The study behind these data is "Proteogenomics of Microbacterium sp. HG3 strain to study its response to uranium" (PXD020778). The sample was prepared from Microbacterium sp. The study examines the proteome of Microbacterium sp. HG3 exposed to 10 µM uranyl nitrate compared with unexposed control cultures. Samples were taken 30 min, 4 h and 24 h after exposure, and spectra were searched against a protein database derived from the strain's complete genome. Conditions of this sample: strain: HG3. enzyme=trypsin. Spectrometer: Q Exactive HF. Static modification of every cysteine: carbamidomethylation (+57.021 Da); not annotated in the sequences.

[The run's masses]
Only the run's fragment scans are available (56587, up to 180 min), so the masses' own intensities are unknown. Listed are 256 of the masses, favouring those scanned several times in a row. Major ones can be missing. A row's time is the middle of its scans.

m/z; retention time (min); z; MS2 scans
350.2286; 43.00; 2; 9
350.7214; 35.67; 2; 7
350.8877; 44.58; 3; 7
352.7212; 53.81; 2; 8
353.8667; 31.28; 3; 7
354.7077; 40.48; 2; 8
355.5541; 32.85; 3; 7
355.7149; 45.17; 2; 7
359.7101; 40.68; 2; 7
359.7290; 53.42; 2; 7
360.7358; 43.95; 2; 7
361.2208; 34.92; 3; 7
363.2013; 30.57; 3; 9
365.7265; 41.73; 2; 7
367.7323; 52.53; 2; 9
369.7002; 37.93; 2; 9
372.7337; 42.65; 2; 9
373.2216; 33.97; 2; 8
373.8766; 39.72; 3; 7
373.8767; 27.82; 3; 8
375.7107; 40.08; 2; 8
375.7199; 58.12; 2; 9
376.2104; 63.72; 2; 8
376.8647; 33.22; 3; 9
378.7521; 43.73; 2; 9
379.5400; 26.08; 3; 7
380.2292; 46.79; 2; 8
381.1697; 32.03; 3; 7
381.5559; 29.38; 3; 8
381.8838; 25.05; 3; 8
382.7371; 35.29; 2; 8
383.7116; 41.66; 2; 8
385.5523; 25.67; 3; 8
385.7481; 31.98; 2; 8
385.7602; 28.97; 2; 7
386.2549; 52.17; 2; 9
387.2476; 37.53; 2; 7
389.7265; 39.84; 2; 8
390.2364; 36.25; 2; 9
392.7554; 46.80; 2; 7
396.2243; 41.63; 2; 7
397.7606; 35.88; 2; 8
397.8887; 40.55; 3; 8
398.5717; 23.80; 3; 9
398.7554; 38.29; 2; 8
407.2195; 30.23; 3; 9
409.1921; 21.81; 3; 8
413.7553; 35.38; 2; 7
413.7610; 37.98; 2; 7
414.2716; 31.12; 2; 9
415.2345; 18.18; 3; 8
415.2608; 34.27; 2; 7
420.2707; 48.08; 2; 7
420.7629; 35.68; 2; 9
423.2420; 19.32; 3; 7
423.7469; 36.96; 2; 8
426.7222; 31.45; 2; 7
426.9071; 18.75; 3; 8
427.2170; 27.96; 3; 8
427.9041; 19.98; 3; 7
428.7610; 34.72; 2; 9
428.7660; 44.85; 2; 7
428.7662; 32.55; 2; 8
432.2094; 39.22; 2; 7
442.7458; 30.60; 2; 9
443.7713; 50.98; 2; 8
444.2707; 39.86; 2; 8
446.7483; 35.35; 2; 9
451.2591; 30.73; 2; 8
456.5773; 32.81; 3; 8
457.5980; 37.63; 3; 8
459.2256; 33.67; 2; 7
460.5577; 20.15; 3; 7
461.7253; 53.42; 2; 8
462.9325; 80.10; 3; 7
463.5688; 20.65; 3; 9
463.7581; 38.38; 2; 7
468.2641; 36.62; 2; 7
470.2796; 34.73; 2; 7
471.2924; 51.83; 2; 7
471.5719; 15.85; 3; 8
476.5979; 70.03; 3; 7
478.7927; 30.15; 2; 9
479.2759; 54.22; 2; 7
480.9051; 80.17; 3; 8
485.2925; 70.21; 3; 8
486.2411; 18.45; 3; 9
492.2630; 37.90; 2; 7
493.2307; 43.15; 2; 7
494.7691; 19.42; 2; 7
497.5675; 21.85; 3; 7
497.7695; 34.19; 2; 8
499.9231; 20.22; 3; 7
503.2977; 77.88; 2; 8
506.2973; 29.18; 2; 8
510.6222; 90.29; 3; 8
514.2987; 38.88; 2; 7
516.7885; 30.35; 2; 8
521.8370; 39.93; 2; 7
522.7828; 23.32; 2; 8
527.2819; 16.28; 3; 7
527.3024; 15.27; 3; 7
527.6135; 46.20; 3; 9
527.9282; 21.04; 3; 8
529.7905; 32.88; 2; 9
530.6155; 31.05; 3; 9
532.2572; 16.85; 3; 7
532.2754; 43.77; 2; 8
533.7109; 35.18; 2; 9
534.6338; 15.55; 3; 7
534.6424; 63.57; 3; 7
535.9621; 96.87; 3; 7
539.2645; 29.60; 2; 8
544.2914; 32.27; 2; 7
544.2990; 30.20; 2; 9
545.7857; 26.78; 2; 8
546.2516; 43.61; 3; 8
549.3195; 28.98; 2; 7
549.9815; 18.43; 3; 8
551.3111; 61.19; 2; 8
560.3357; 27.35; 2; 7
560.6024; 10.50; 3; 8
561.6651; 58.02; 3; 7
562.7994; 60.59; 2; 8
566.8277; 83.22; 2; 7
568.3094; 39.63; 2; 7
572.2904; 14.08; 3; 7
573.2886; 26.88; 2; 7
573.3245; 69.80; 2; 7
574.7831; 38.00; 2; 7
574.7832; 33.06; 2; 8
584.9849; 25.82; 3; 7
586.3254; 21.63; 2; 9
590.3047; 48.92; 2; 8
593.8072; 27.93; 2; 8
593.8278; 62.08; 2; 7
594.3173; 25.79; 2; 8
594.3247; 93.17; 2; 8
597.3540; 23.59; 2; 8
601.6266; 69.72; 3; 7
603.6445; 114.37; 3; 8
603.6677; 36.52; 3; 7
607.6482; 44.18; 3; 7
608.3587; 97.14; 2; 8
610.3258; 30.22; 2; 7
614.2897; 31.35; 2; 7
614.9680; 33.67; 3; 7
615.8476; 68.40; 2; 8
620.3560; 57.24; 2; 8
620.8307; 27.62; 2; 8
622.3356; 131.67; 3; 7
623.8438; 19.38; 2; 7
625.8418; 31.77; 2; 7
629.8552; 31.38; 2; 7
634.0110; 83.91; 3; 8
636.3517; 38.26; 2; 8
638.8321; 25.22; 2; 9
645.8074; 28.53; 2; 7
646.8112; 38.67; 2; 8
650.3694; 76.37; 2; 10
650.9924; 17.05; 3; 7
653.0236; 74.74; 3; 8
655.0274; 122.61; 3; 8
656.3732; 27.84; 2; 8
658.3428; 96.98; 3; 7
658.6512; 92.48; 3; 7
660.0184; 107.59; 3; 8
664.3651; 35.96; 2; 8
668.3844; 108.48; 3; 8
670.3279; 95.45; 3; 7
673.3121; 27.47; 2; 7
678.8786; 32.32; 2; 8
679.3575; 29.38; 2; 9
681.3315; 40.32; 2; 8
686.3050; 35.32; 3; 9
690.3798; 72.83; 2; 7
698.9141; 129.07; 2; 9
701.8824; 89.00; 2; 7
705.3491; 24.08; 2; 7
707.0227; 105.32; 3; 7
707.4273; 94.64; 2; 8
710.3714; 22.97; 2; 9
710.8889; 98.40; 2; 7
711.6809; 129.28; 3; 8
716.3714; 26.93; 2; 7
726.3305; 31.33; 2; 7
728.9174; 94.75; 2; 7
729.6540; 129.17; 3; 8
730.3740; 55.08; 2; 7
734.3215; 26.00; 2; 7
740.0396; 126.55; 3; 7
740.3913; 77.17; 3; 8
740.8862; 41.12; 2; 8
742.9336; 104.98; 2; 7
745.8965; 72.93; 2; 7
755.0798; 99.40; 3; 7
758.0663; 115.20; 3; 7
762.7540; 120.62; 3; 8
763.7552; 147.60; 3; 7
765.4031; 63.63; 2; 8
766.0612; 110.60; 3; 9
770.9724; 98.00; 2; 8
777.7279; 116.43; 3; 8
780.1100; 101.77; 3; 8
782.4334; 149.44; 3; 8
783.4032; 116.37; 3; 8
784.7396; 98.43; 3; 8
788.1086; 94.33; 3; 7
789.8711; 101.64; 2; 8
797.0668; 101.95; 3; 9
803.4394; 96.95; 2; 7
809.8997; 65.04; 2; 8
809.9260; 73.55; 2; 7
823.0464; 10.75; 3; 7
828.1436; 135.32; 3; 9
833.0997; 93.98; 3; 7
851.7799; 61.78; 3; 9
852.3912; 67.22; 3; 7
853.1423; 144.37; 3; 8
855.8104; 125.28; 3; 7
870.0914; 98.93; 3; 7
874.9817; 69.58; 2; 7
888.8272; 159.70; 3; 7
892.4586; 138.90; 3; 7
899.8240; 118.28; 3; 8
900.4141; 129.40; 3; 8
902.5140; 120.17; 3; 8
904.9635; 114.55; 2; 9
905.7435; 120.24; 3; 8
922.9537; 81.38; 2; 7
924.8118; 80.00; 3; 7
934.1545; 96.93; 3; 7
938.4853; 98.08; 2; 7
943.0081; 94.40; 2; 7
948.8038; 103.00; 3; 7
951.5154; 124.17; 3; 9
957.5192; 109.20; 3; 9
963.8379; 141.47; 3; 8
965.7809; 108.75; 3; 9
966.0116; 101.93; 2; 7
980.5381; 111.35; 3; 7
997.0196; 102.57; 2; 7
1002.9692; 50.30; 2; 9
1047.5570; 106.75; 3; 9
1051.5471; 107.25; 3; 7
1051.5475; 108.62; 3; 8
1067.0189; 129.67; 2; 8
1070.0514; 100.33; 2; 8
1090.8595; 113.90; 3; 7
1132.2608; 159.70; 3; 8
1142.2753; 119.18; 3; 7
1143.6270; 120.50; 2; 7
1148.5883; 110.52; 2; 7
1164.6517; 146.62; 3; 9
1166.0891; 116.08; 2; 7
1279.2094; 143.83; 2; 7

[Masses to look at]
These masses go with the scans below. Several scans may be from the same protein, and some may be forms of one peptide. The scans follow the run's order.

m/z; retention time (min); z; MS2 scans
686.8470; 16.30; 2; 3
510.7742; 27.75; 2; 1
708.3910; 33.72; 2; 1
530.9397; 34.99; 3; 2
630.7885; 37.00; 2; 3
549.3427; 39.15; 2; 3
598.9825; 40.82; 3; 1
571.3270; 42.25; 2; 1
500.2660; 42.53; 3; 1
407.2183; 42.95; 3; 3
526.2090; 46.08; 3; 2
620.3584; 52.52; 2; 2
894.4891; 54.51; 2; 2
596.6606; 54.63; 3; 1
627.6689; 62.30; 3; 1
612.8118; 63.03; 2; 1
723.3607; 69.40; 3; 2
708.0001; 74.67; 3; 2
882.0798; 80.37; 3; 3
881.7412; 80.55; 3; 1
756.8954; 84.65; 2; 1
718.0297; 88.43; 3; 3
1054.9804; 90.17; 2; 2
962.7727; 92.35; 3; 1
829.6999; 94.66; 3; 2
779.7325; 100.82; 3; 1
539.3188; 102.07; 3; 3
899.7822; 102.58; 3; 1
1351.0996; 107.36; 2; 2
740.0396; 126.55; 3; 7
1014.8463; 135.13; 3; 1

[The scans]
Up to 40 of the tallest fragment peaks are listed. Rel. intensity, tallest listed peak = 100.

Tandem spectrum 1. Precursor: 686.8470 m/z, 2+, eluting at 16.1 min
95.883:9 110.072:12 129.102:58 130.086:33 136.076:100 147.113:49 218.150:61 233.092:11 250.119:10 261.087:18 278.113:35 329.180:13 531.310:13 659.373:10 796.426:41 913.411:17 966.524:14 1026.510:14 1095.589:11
Peak annotations: y1 = 147.113; y2 = 218.150; y5 = 531.310; y6 = 659.373; y7 = 796.426; y9 = 966.524; y10 = 1095.589; b2 = 278.113; b8 = 913.411; b9 = 1026.510; y1-H2O = 129.102; y1-NH3 = 130.086; y3-H2O = 329.180; b2-NH3 = 261.087; a2 = 250.119; imm H = 110.072; imm Y = 136.076
Best hit: YNEGIHQAIEAK
Confidence in the match: confident, 99%
From: Protein translocase subunit SecA (secA, A0AAJ5V9M0, Microbacterium maritypicum)

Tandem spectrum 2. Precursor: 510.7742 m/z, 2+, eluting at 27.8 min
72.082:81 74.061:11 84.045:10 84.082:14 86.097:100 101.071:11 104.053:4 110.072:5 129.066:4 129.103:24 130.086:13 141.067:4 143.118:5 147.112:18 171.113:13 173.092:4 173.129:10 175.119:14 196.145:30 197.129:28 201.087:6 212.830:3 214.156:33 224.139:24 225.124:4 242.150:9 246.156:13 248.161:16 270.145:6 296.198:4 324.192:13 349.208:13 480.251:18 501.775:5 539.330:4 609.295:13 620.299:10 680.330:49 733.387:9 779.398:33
Peak annotations: y1 = 147.112; y2 = 248.161; y3 = 349.208; y4 = 480.251; y5 = 609.295; y6 = 680.330; y7 = 779.398; b2 = 242.150; y1-H2O = 129.103; y1-NH3 = 130.086; b2-H2O = 224.139; b2-NH3 = 225.124; b3-NH3 = 324.192; a1 = 101.071; a2 = 214.156; p-H2O++ = 501.775; internal-VA-CO = 143.118; internal-VA = 171.113; internal-AE-CO = 173.092; internal-AE = 201.087; imm V = 72.082; imm T = 74.061; imm E-H2O = 84.045; imm K-NH3 = 84.082; imm L/I = 86.097; imm M = 104.053
Best hit: QLVAEMTTK
Confidence in the match: confident, 99%
From: Phenylacetic acid degradation bifunctional protein PaaZ (paaZ, A0AAJ6AQF5, Microbacterium maritypicum)

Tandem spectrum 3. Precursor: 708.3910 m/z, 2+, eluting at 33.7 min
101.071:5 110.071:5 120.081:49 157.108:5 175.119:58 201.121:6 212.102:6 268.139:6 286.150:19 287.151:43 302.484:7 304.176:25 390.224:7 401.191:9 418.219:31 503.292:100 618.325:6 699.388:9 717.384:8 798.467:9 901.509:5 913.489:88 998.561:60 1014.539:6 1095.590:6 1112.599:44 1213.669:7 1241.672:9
Peak annotations: y1 = 175.119; y4 = 503.292; y5 = 618.325; y6 = 717.384; y8 = 901.509; y9 = 998.561; y10 = 1112.599; b2 = 304.176; b3 = 418.219; b6 = 699.388; b7 = 798.467; b8 = 913.489; b9 = 1014.539; b11 = 1241.672; y1-H2O = 157.108; y2-NH3 = 286.150; b2-NH3 = 287.151; b3-NH3 = 401.191; b10-H2O = 1095.590; a3 = 390.224; a11 = 1213.669; internal-TV = 201.121; internal-NP = 212.102; imm Q = 101.071; imm F = 120.081
Best hit: FRNPALVDTVQR
Confidence in the match: confident, 99%

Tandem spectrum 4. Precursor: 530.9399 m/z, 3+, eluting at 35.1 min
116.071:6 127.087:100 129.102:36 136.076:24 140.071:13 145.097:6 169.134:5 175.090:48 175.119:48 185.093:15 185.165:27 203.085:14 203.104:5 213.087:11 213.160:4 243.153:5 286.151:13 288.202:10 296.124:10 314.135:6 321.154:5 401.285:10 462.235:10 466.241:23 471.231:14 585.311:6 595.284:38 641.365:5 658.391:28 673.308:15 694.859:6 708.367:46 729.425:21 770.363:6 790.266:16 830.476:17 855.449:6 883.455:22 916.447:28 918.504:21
Peak annotations: y1 = 175.119; y3 = 466.241; y4 = 595.284; y5 = 708.367; y7 = 918.504; b2 = 203.085; b6 = 673.308; b7 = 770.363; y2-NH3 = 286.151; a2 = 175.090; internal-DP-CO = 185.093; internal-DP = 213.087; internal-AQRD = 471.231; imm Y = 136.076
Best hit: AMAQRDPLIEYQR
Confidence in the match: confident, 99%
From: Protein translocase subunit SecA (secA, A0AAJ5V9M0, Microbacterium maritypicum)
Probably co-isolated: ETTAQEILR, 2+, precursor 530.79. Ions: y2 = 288.202; y3 = 401.285; y5 = 658.391; y6 = 729.425; y7 = 830.476

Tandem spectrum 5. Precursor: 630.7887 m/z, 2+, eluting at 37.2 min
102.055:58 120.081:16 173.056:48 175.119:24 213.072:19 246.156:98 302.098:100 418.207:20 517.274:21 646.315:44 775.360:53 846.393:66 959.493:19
Peak annotations: y1 = 175.119; y2 = 246.156; y4 = 418.207; y5 = 517.274; y6 = 646.315; y7 = 775.360; y8 = 846.393; b2 = 173.056; b3 = 302.098; imm E = 102.055
Best hit: DGELAEEVGDAR
Confidence in the match: confident, 99%

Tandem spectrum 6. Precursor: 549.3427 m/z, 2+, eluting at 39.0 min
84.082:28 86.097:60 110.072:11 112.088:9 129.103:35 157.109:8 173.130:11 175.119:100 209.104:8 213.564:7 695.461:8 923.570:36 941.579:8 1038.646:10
Peak annotations: y1 = 175.119; y8 = 941.579; b6 = 695.461; b8 = 923.570; y1-H2O = 157.109; imm L/I = 86.097; imm R-NH3 = 112.088
Best hit: RVVLQVLDR
Confidence in the match: fairly confident, 90%
From: Protein translocase subunit SecA (secA, A0AAJ5V9M0, Microbacterium maritypicum)

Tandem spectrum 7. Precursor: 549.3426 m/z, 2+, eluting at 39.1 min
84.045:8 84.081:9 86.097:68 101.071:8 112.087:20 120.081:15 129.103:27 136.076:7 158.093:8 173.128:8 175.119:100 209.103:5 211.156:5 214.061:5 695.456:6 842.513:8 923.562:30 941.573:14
The same precursor as scan 6 and at about the same time. The peaks in common include scan 6's b6, b8, y1 and y8.
Peak annotations: y1 = 175.119; y7 = 842.513; y8 = 941.573; b6 = 695.456; b8 = 923.562; y1-NH3 = 158.093; imm Q-NH3 = 84.045; imm L/I = 86.097; imm Q = 101.071; imm R-NH3 = 112.087
Best hit: RVVLQVLDR
Confidence in the match: confident, 99%
From: Protein translocase subunit SecA (secA, A0AAJ5V9M0, Microbacterium maritypicum)

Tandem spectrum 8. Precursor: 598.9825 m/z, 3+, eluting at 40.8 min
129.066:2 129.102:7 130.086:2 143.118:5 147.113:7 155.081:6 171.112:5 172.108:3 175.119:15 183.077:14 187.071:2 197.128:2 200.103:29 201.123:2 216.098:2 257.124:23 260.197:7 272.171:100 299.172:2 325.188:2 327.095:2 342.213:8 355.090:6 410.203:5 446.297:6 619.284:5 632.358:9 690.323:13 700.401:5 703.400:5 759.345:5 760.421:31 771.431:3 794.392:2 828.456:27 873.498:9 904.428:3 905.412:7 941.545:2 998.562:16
Peak annotations: y1 = 147.113; y2 = 260.197; y4 = 446.297; y6 = 632.358; y7 = 703.400; y8 = 760.421; y9 = 873.498; b2 = 200.103; y1-H2O = 129.102; y1-NH3 = 130.086; b2-NH3 = 183.077; b4-H2O = 410.203; b6-NH3 = 619.284; b7-NH3 = 690.323; b9-H2O = 904.428; b9-NH3 = 905.412; a2 = 172.108; internal-QLG = 299.172
Best hit: QAIDHAASQLGAGESVIK
Confidence in the match: confident, 99%
Probably co-isolated: AQGIGATVIDPR, 2+, precursor 599.33. Ions: y1 = 175.119; b3 = 257.124; y2 = 272.171; y6 = 700.401; y7 = 771.431; y8 = 828.456; y9 = 941.545; y10 = 998.562

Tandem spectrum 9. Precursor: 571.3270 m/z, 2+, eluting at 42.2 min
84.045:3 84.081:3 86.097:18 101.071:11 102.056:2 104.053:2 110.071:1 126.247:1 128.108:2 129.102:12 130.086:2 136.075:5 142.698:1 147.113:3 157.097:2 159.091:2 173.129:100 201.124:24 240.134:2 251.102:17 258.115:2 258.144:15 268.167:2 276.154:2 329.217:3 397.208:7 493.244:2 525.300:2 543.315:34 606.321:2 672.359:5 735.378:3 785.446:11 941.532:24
Peak annotations: y1 = 147.113; y2 = 276.154; y5 = 543.315; y6 = 672.359; y7 = 785.446; y9 = 941.532; b2 = 201.124; b3 = 258.144; y1-H2O = 129.102; y1-NH3 = 130.086; y5-H2O = 525.300; b3-H2O = 240.134; a2 = 173.129; internal-VG = 157.097; internal-PGI = 268.167; internal-LEPG = 397.208; imm E-H2O = 84.045; imm K-NH3 = 84.081; imm L/I = 86.097; imm E = 102.056
Best hit: TVGVLEPGIEK
Confidence in the match: confident, 99%
From: Protein translocase subunit SecA (secA, A0AAJ5V9M0, Microbacterium maritypicum)

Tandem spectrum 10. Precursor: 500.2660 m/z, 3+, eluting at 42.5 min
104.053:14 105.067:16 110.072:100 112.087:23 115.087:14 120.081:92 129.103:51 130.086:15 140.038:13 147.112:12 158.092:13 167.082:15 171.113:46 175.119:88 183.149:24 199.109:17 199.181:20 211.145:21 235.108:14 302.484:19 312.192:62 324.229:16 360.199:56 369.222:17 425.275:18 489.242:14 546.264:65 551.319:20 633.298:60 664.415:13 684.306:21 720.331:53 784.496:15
Peak annotations: y1 = 175.119; y3 = 360.199; y4 = 489.242; y5 = 546.264; y6 = 633.298; y7 = 720.331; b2 = 199.109; b3 = 312.192; b4 = 425.275; y1-NH3 = 158.092; a2 = 171.113; internal-PL-CO = 183.149; internal-PL = 211.145; internal-PLI = 324.229; imm R-NH3 = 112.087
Best hit: TPLIISGPSSGEANR
Confidence in the match: confident, 99%
From: Protein translocase subunit SecA (secA, A0AAJ5V9M0, Microbacterium maritypicum)

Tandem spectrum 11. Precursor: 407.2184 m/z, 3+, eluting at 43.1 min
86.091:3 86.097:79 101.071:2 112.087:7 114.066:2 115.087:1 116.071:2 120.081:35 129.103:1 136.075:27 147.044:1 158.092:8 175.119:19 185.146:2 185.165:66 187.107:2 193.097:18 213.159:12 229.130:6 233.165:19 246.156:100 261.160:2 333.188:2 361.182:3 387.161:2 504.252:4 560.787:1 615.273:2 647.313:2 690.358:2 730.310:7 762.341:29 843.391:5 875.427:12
Peak annotations: y1 = 175.119; y2 = 246.156; y3 = 361.182; y8++ = 504.252; y9++ = 560.787; b2 = 213.159; y1-NH3 = 158.092; y2-NH3 = 229.130; y6-NH3 = 730.310; y7-NH3 = 843.391; a2 = 185.165; internal-LF-CO = 233.165; internal-LF = 261.160; internal-DRD = 387.161; imm L/I = 86.097; imm R-NH3 = 112.087; imm F = 120.081
Best hit: VLFLDRDDAR
Confidence in the match: confident, 99%
From: Phenylacetic acid degradation bifunctional protein PaaZ (paaZ, A0AAJ6AQF5, Microbacterium maritypicum)

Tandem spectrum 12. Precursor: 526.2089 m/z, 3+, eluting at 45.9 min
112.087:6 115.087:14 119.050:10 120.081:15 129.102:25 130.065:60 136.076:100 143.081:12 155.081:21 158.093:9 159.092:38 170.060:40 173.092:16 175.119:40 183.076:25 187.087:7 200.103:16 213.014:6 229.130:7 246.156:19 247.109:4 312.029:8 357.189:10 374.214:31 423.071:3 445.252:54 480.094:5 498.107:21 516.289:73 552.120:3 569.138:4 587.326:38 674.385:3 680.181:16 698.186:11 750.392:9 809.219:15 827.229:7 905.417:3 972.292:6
Peak annotations: none made
Best hit: not identified

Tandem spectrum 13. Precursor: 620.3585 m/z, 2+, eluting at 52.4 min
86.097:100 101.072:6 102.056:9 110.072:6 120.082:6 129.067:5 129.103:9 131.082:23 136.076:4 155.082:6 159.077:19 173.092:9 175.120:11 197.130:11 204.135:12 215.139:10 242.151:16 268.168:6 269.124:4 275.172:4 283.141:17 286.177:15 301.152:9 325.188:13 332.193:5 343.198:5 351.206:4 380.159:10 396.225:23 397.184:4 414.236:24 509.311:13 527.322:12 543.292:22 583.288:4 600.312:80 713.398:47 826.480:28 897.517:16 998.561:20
Peak annotations: y2 = 204.135; y3 = 275.172; y4 = 332.193; y6 = 543.292; y7 = 600.312; y8 = 713.398; y9 = 826.480; y10 = 897.517; y11 = 998.561; b2 = 129.067; b3 = 242.151; b4 = 343.198; b5 = 414.236; b6 = 527.322; y1-H2O = 129.103; y7-NH3 = 583.288; b4-H2O = 325.188; b5-H2O = 396.225; b6-H2O = 509.311; a2 = 101.072; internal-GP = 155.082; internal-TA = 173.092; internal-IT-H2O = 197.130; internal-IT = 215.139; internal-IGP = 268.168; internal-GPN = 269.124; internal-AIT = 286.177; internal-PNGAG = 397.184; imm L/I = 86.097
Best hit: GAITALIGPNGAGK
Confidence in the match: confident, 99%
From: ABC transporter domain-containing protein (MLI01_23830, A0A4Y4B6U4, Microbacterium maritypicum)

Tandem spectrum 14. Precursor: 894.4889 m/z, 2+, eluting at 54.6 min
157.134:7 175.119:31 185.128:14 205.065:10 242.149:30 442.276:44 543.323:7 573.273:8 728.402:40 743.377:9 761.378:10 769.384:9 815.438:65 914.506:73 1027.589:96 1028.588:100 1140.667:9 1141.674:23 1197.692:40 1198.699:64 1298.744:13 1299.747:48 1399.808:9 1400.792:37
Peak annotations: y1 = 175.119; y4 = 442.276; y5 = 543.323; y7 = 728.402; y8 = 815.438; y9 = 914.506; y10 = 1027.589; y11 = 1140.667; y12 = 1197.692; y13 = 1298.744; b2 = 185.128; b3 = 242.149; b8 = 761.378; b6-H2O = 573.273; b8-H2O = 743.377; a2 = 157.134; internal-GM(+15.99) = 205.065; y10 13C = 1028.588
Best hit: ALGM(+15.99)TTGIIVSGQTPAVR
Confidence in the match: confident, 99%
From: Protein translocase subunit SecA (secA, A0AAJ5V9M0, Microbacterium maritypicum)

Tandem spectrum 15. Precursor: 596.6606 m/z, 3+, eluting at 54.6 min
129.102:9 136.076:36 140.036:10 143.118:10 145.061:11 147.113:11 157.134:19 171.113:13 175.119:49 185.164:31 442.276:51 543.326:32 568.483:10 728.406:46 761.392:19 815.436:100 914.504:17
The same neutral mass as scan 14, in a different charge state and at about the same time. Recurring here: scan 14's b8, y1, y4, y5, y7, y8 and y9.
Peak annotations: y1 = 175.119; y4 = 442.276; y5 = 543.326; y7 = 728.406; y8 = 815.436; y9 = 914.504; b8 = 761.392; a2 = 157.134; internal-LG-CO = 143.118; internal-SG = 145.061; internal-LG = 171.113
Best hit: ALGM(+15.99)TTGIIVSGQTPAVR
Confidence in the match: fairly confident, 90%
From: Protein translocase subunit SecA (secA, A0AAJ5V9M0, Microbacterium maritypicum)

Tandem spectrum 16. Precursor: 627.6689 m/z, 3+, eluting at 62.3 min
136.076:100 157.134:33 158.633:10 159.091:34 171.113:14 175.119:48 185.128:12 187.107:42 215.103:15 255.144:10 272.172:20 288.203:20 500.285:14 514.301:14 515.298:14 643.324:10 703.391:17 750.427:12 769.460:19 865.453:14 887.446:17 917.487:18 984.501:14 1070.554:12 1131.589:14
Peak annotations: y1 = 175.119; y2 = 272.172; y4 = 500.285; y6 = 750.427; y7 = 865.453; b7 = 703.391; b9 = 917.487; b11 = 1131.589; y2-NH3 = 255.144
Best hit: RFGGLTAVDVDHLEVPR
Confidence in the match: fairly confident, 90%
From: ABC transporter domain-containing protein (MLI01_23830, A0A4Y4B6U4, Microbacterium maritypicum)

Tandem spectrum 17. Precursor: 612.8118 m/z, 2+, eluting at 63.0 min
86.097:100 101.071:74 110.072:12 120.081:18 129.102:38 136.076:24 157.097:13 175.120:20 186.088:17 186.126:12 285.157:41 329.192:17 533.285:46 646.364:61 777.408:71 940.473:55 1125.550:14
Peak annotations: y1 = 175.120; y3 = 329.192; y5 = 533.285; y6 = 646.364; y7 = 777.408; y8 = 940.473; y10 = 1125.550; b2 = 157.097; b3 = 285.157; a2 = 129.102; internal-GQ = 186.088; imm L/I = 86.097; imm Q = 101.071; imm F = 120.081; imm Y = 136.076
Best hit: VGQYMIGFGPR
Confidence in the match: confident, 99%
From: Site-2 protease family protein (NMQ05_10645, A0ACD4B264, Microbacterium maritypicum)

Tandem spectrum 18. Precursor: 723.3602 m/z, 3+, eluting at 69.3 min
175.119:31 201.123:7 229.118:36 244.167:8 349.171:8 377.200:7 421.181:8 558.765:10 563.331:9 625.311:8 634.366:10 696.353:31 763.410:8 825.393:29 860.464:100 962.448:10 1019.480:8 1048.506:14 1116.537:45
Peak annotations: y1 = 175.119; y5 = 563.331; y6 = 634.366; y7 = 763.410; y8 = 860.464; b9 = 1048.506; internal-LD-CO = 201.123; internal-LD = 229.118
Best hit: FEKGETLDQLM(+15.99)PEAFAAVR
Confidence in the match: fairly confident, 90%
From: Protein translocase subunit SecA (secA, A0AAJ5V9M0, Microbacterium maritypicum)

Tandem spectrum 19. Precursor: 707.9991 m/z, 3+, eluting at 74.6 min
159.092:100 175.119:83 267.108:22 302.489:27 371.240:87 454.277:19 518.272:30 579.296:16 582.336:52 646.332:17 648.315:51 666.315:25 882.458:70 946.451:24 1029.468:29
Peak annotations: y1 = 175.119; y3 = 371.240; y4 = 518.272; y5 = 646.332; y8 = 946.451; b2 = 267.108; b6 = 579.296; b7 = 666.315; b10 = 1029.468; y4-CH4SO = 454.277; y5-CH4SO = 582.336; y8-CH4SO = 882.458; b7-H2O = 648.315; imm W = 159.092
Best hit: HEALGASFTDFGGWQM(+15.99)PVR
Confidence in the match: confident, 99%
From: Glycine cleavage system protein T (NMQ05_11875, A0ACD4B2Q3, Microbacterium maritypicum)

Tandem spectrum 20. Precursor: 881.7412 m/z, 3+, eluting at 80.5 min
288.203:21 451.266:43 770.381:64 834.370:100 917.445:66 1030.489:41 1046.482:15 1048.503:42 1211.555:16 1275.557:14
Peak annotations: y2 = 288.203; y3 = 451.266; y6 = 770.381; y7 = 917.445; y8 = 1046.482; b7 = 834.370; b9 = 1048.503; b10 = 1211.555; b9-H2O = 1030.489
Best hit: REQYAADITYGTNNEFGFDYLR
Confidence in the match: fairly confident, 90%
From: Protein translocase subunit SecA (secA, A0AAJ5V9M0, Microbacterium maritypicum)

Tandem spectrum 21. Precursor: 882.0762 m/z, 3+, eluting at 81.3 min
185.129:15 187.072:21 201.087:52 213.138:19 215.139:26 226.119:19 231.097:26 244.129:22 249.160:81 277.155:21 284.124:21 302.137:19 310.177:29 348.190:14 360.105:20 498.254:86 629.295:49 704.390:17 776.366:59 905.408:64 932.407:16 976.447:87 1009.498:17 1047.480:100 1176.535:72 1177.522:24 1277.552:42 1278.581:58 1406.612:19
Peak annotations: y2 = 310.177; y4 = 498.254; y5 = 629.295; y6 = 776.366; y7 = 905.408; y8 = 976.447; y9 = 1047.480; y10 = 1176.535; y11 = 1277.552; y12 = 1406.612; b2 = 277.155; b6 = 704.390; b9 = 1009.498; a2 = 249.160; internal-LA = 185.129; internal-AE = 201.087; internal-ET = 231.097; internal-DK = 244.129; internal-TAE-H2O = 284.124; internal-TAE = 302.137
Best hit: LYDKLAGM(+15.99)TGTAETEAAEFMSTYK
Confidence in the match: tentative, 55%
Could also be: LYDKLSGMTGTAETEAAEFMSTYK [tentative, 40%]
Different peptides fit this precursor.
From: Protein translocase subunit SecA (secA, A0AAJ5V9M0, Microbacterium maritypicum), if the peptide is right

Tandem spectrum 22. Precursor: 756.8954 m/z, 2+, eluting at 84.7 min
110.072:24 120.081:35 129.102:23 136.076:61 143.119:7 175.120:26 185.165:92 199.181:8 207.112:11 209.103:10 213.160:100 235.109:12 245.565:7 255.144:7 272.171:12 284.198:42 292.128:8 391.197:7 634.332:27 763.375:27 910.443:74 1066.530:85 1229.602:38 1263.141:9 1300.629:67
Peak annotations: y1 = 175.120; y2 = 272.171; y5 = 634.332; y6 = 763.375; y7 = 910.443; y9 = 1066.530; y10 = 1229.602; y11 = 1300.629; b2 = 213.160; b3 = 284.198; y2-NH3 = 255.144; a2 = 185.165; internal-AY-CO = 207.112; internal-AY = 235.109; internal-AYG = 292.128; internal-VAYG = 391.197; imm F = 120.081; imm Y = 136.076
Best hit: IVAYGVFESFQPR
Confidence in the match: confident, 99%
From: Class E sortase (F6W70_16735, A0AAD3X1D4, Microbacterium maritypicum)

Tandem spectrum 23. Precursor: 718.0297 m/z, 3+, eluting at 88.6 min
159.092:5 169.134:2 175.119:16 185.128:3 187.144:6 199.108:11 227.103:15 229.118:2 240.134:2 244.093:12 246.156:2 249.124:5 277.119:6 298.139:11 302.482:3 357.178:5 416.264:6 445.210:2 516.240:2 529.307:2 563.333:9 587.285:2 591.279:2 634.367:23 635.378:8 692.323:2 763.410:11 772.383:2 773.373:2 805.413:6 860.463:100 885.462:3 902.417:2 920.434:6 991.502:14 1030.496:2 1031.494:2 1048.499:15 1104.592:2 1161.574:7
Relative to scan 18, this peptide measures about 15.99 Da lighter. Recurring here: that scan's b9, y1, y5, y6, y7 and y8.
Peak annotations: y1 = 175.119; y4 = 416.264; y5 = 563.333; y6 = 634.367; y7 = 763.410; y8 = 860.463; y9 = 991.502; y10 = 1104.592; b2 = 277.119; b5 = 591.279; b6 = 692.323; b7 = 805.413; b8 = 920.434; b9 = 1048.499; b10 = 1161.574; b4-NH3 = 445.210; b8-H2O = 902.417; b9-H2O = 1030.496; b9-NH3++ = 516.240; a2 = 249.124; internal-PE-CO = 199.108; internal-PE = 227.103; internal-LD = 229.118; internal-DQ = 244.093; internal-PEA = 298.139; internal-LDQ = 357.178; internal-PEAFAA = 587.285
Best hit: FEKGETLDQLMPEAFAAVR
Confidence in the match: confident, 99%
From: Protein translocase subunit SecA (secA, A0AAJ5V9M0, Microbacterium maritypicum)

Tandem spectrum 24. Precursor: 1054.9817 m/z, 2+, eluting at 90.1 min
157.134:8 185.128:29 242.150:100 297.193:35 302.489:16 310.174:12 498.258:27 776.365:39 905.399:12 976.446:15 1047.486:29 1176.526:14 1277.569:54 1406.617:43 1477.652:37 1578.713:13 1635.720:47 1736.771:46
Peak annotations: y2 = 310.174; y4 = 498.258; y6 = 776.365; y8 = 976.446; y9 = 1047.486; y10 = 1176.526; y11 = 1277.569; y12 = 1406.617; y13 = 1477.652; y14 = 1578.713; y15 = 1635.720; y16 = 1736.771; b2 = 185.128; b3 = 242.150; a2 = 157.134
Best hit: LAGMTGTAETEAAEFMSTYK
Confidence in the match: confident, 99%
From: Protein translocase subunit SecA (secA, A0AAJ5V9M0, Microbacterium maritypicum)

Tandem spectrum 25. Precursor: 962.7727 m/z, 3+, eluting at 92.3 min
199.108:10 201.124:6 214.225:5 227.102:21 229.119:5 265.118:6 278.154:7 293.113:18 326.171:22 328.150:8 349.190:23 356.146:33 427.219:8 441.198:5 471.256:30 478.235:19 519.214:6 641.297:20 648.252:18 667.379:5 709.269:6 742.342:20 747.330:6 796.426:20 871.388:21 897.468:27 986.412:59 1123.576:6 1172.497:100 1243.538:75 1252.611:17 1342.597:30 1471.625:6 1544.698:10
Peak annotations: y2 = 278.154; y3 = 349.190; y4 = 478.235; y5 = 641.297; y6 = 742.342; y7 = 871.388; y8 = 986.412; y9 = 1172.497; y10 = 1243.538; y11 = 1342.597; y12 = 1471.625; b5 = 471.256; b7 = 667.379; b8 = 796.426; b9 = 897.468; b11 = 1123.576; b12 = 1252.611; b14 = 1544.698; internal-TP = 199.108; internal-LD-CO = 201.124; internal-PE = 227.102; internal-LD = 229.119; internal-TY = 265.118; internal-EY = 293.113; internal-LDP = 326.171; internal-ETP = 328.150; internal-PEE = 356.146; internal-PVET = 427.219; internal-DPVE = 441.198; internal-PEEYE = 648.252
Best hit: GKGLDPVETPEEYEVAWDETYEAMK
Confidence in the match: confident, 99%
From: Protein translocase subunit SecA (secA, A0AAJ5V9M0, Microbacterium maritypicum)

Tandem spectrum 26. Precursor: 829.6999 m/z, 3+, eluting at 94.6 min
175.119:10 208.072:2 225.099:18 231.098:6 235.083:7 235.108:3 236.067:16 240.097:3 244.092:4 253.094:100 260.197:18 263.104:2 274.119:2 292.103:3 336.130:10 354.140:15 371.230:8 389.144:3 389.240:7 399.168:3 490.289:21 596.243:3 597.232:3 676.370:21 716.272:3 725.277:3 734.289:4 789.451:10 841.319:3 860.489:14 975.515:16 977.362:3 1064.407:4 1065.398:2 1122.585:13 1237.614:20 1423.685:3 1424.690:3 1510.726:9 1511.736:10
Peak annotations: y2 = 260.197; y3 = 389.240; y4 = 490.289; y5 = 676.370; y6 = 789.451; y7 = 860.489; y8 = 975.515; y9 = 1122.585; y10 = 1237.614; y11 = 1423.685; y12 = 1510.726; b2 = 253.094; b3 = 354.140; b6 = 597.232; b7 = 734.289; b9 = 977.362; b10 = 1064.407; y3-H2O = 371.230; b2-H2O = 235.083; b3-H2O = 336.130; b7-H2O = 716.272; b15-NH3++ = 841.319; a2 = 225.099; internal-TE = 231.098; internal-DF-CO = 235.108; internal-NE = 244.092; internal-DF = 263.104; internal-SW = 274.119; internal-SWD = 389.144; y11 13C = 1424.690; y12 13C = 1511.736
Best hit: DHTGEGHNESWDFDALWTELK
Confidence in the match: confident, 99%
From: Protein translocase subunit SecA (secA, A0AAJ5V9M0, Microbacterium maritypicum)

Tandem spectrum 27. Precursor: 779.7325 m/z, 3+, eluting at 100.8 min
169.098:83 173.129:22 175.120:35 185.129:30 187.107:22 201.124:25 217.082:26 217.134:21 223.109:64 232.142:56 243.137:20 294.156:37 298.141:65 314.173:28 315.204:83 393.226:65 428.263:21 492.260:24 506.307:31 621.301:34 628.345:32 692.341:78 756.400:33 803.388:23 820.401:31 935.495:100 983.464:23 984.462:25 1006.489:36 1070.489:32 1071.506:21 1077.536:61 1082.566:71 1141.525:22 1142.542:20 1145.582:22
Peak annotations: y1 = 175.120; y2 = 232.142; y4 = 492.260; y5 = 621.301; y6 = 692.341; y7 = 820.401; y8 = 983.464; y9 = 1070.489; y10 = 1141.525; b3 = 294.156; b4 = 393.226; b5 = 506.307; b9 = 935.495; b10 = 1082.566; y4-CH4SO = 428.263; y6-CH4SO = 628.345; y7-CH4SO = 756.400; y10-CH4SO = 1077.536; internal-TV-CO = 173.129; internal-LA = 185.129; internal-TV = 201.124; internal-AEL = 314.173; y8 13C = 984.462
Best hit: GVHVITVNDFLASYQAELM(+15.99)GR isolated at M+1
Confidence in the match: confident, 99%
From: Protein translocase subunit SecA (secA, A0AAJ5V9M0, Microbacterium maritypicum)

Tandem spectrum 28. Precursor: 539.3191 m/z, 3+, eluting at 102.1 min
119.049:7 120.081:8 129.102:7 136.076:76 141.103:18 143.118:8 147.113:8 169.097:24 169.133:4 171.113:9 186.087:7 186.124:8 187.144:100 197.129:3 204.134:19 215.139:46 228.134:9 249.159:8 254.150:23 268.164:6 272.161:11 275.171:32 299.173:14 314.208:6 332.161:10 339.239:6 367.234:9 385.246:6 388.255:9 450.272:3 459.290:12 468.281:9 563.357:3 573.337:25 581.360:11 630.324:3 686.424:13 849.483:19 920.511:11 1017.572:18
Peak annotations: y1 = 147.113; y2 = 204.134; y3 = 275.171; y4 = 388.255; y5 = 459.290; y6 = 573.337; y7 = 686.424; y8 = 849.483; y9 = 920.511; y10 = 1017.572; b2 = 215.139; b3 = 314.208; b4 = 385.246; y1-H2O = 129.102; y2-H2O = 186.124; b2-H2O = 197.129; b4-H2O = 367.234; b5-H2O = 468.281; b6-H2O = 581.360; a2 = 187.144; internal-PA-CO = 141.103; internal-VA-CO = 143.118; internal-PA = 169.097; internal-VA = 171.113; internal-NA = 186.087; internal-LN = 228.134; internal-VAT-H2O = 254.150; internal-VAT = 272.161; internal-LNA = 299.173; internal-PAY = 332.161; internal-PAYLNA = 630.324; imm Y = 136.076
Best hit: TLVATLPAYLNAIAGK
Confidence in the match: confident, 99%
From: Protein translocase subunit SecA (secA, A0AAJ5V9M0, Microbacterium maritypicum)

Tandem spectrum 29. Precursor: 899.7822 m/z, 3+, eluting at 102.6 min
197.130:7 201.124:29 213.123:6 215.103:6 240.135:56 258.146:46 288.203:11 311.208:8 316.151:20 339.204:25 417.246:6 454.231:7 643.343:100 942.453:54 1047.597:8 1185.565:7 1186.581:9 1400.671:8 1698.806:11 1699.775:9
Peak annotations: y2 = 288.203; y3 = 417.246; y5 = 643.343; y8 = 942.453; b3 = 258.146; b3-H2O = 240.135; b4-H2O = 339.204; b5-H2O = 454.231; internal-VT = 201.124; internal-VD = 215.103; internal-TVD = 316.151
Best hit: GVTVDVDALEDVASRLDPSDPEELR
Confidence in the match: fairly confident, 90%

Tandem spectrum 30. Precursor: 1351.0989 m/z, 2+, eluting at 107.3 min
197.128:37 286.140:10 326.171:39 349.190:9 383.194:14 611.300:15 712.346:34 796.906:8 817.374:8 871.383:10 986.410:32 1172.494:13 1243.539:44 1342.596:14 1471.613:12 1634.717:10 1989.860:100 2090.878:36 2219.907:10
Relative to scan 25, this peptide measures about 185.11 Da lighter. Shared peaks include that scan's y3, y7, y8, y9, y10, y11 and y12. Moved by the same mass: that scan's b5 to 286.140 (b3 here), b8 to 611.300 (b6 here), b9 to 712.346 (b7 here).
Peak annotations: y3 = 349.190; y7 = 871.383; y8 = 986.410; y9 = 1172.494; y10 = 1243.539; y11 = 1342.596; y12 = 1471.613; y13 = 1634.717; y16 = 1989.860; y17 = 2090.878; y18 = 2219.907; b3 = 286.140; b4 = 383.194; b6 = 611.300; b7 = 712.346; internal-PV = 197.128; internal-LDP = 326.171
Best hit: GLDPVETPEEYEVAWDETYEAMK
Confidence in the match: confident, 99%
From: Protein translocase subunit SecA (secA, A0AAJ5V9M0, Microbacterium maritypicum)

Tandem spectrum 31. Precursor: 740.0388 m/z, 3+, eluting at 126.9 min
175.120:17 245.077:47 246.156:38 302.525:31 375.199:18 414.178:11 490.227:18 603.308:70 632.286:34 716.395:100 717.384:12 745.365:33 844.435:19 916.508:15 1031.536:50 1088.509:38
Peak annotations: y1 = 175.120; y2 = 246.156; y3 = 375.199; y4 = 490.227; y5 = 603.308; y6 = 716.395; y8 = 916.508; y9 = 1031.536; b3 = 414.178; b5 = 632.286; b6 = 745.365; b7 = 844.435; b9 = 1088.509; internal-DE = 245.077
Best hit: EHFFAIVDEVDSILIDEAR
Confidence in the match: confident, 99%
From: Protein translocase subunit SecA (secA, A0AAJ5V9M0, Microbacterium maritypicum)

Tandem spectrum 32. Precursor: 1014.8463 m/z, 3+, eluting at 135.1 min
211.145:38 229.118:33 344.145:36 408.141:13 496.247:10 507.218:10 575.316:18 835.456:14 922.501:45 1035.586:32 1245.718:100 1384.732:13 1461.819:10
Peak annotations: y5 = 575.316; y8 = 922.501; y9 = 1035.586; y11 = 1245.718; b2 = 229.118; b3 = 344.145; internal-PL = 211.145; internal-EDY = 408.141
Best hit: VEDYLGIDNLYESANTPLISFLNNSIK
Confidence in the match: fairly confident, 90%
From: Protein translocase subunit SecA (secA, A0AAJ5V9M0, Microbacterium maritypicum)

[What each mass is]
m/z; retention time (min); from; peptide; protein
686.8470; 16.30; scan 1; YNEGIHQAIEAK; secA
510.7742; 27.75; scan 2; QLVAEMTTK; paaZ
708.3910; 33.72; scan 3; FRNPALVDTVQR; -
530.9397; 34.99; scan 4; AMAQRDPLIEYQR; secA
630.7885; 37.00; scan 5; DGELAEEVGDAR; -
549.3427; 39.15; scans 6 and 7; RVVLQVLDR; secA
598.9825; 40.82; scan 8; QAIDHAASQLGAGESVIK; -
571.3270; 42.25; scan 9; TVGVLEPGIEK; secA
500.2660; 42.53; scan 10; TPLIISGPSSGEANR; secA
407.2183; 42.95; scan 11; VLFLDRDDAR; paaZ
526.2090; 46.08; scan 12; not assigned; -
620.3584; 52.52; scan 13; GAITALIGPNGAGK; ABC transporter domain-containing protein (A0A4Y4B6U4)
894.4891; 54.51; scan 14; ALGM(+15.99)TTGIIVSGQTPAVR; secA
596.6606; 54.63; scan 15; ALGM(+15.99)TTGIIVSGQTPAVR; secA
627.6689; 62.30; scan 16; RFGGLTAVDVDHLEVPR; ABC transporter domain-containing protein (A0A4Y4B6U4)
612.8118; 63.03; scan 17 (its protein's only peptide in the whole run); VGQYMIGFGPR; Site-2 protease family protein (A0ACD4B264) (rests on one peptide)
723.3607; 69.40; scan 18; FEKGETLDQLM(+15.99)PEAFAAVR; secA
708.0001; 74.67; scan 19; HEALGASFTDFGGWQM(+15.99)PVR; Glycine cleavage system protein T (A0ACD4B2Q3)
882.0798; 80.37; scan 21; LYDKLAGM(+15.99)TGTAETEAAEFMSTYK (uncertain); secA, if the peptide is right
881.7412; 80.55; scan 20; REQYAADITYGTNNEFGFDYLR; secA
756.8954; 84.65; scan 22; IVAYGVFESFQPR; Class E sortase (A0AAD3X1D4)
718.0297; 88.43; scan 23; FEKGETLDQLMPEAFAAVR; secA
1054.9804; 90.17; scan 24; LAGMTGTAETEAAEFMSTYK; secA
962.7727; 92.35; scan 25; GKGLDPVETPEEYEVAWDETYEAMK; secA
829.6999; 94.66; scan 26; DHTGEGHNESWDFDALWTELK; secA
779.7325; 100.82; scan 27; GVHVITVNDFLASYQAELM(+15.99)GR isolated at M+1; secA
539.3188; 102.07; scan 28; TLVATLPAYLNAIAGK; secA
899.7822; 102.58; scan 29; GVTVDVDALEDVASRLDPSDPEELR; -
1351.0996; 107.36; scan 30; GLDPVETPEEYEVAWDETYEAMK; secA
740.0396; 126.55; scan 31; EHFFAIVDEVDSILIDEAR; secA
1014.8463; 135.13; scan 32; VEDYLGIDNLYESANTPLISFLNNSIK; secA

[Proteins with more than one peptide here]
- Scans 1, 4, 6, 7, 9, 10, 14, 15, 18, 20, 23, 24, 25, 26, 27, 28, 30, 31 and 32: 16 peptides of Protein translocase subunit SecA (secA, A0AAJ5V9M0, Microbacterium maritypicum). These scans cover residues 53-71, 108-144, 148-187, 201-234, 260-297, 331-342, 369-388, 511-535, 687-707, 765-773 and 793-805 of its 933 residues. Scan 21 may belong here too.
- Scans 2 and 11: 2 peptides of Phenylacetic acid degradation bifunctional protein PaaZ (paaZ, A0AAJ6AQF5, Microbacterium maritypicum). These scans cover residues 285-293 and 463-472 of its 693 residues.
- Scans 13 and 16: 2 peptides of ABC transporter domain-containing protein (MLI01_23830, A0A4Y4B6U4, Microbacterium maritypicum). These scans cover residues 59-89 of its 348 residues.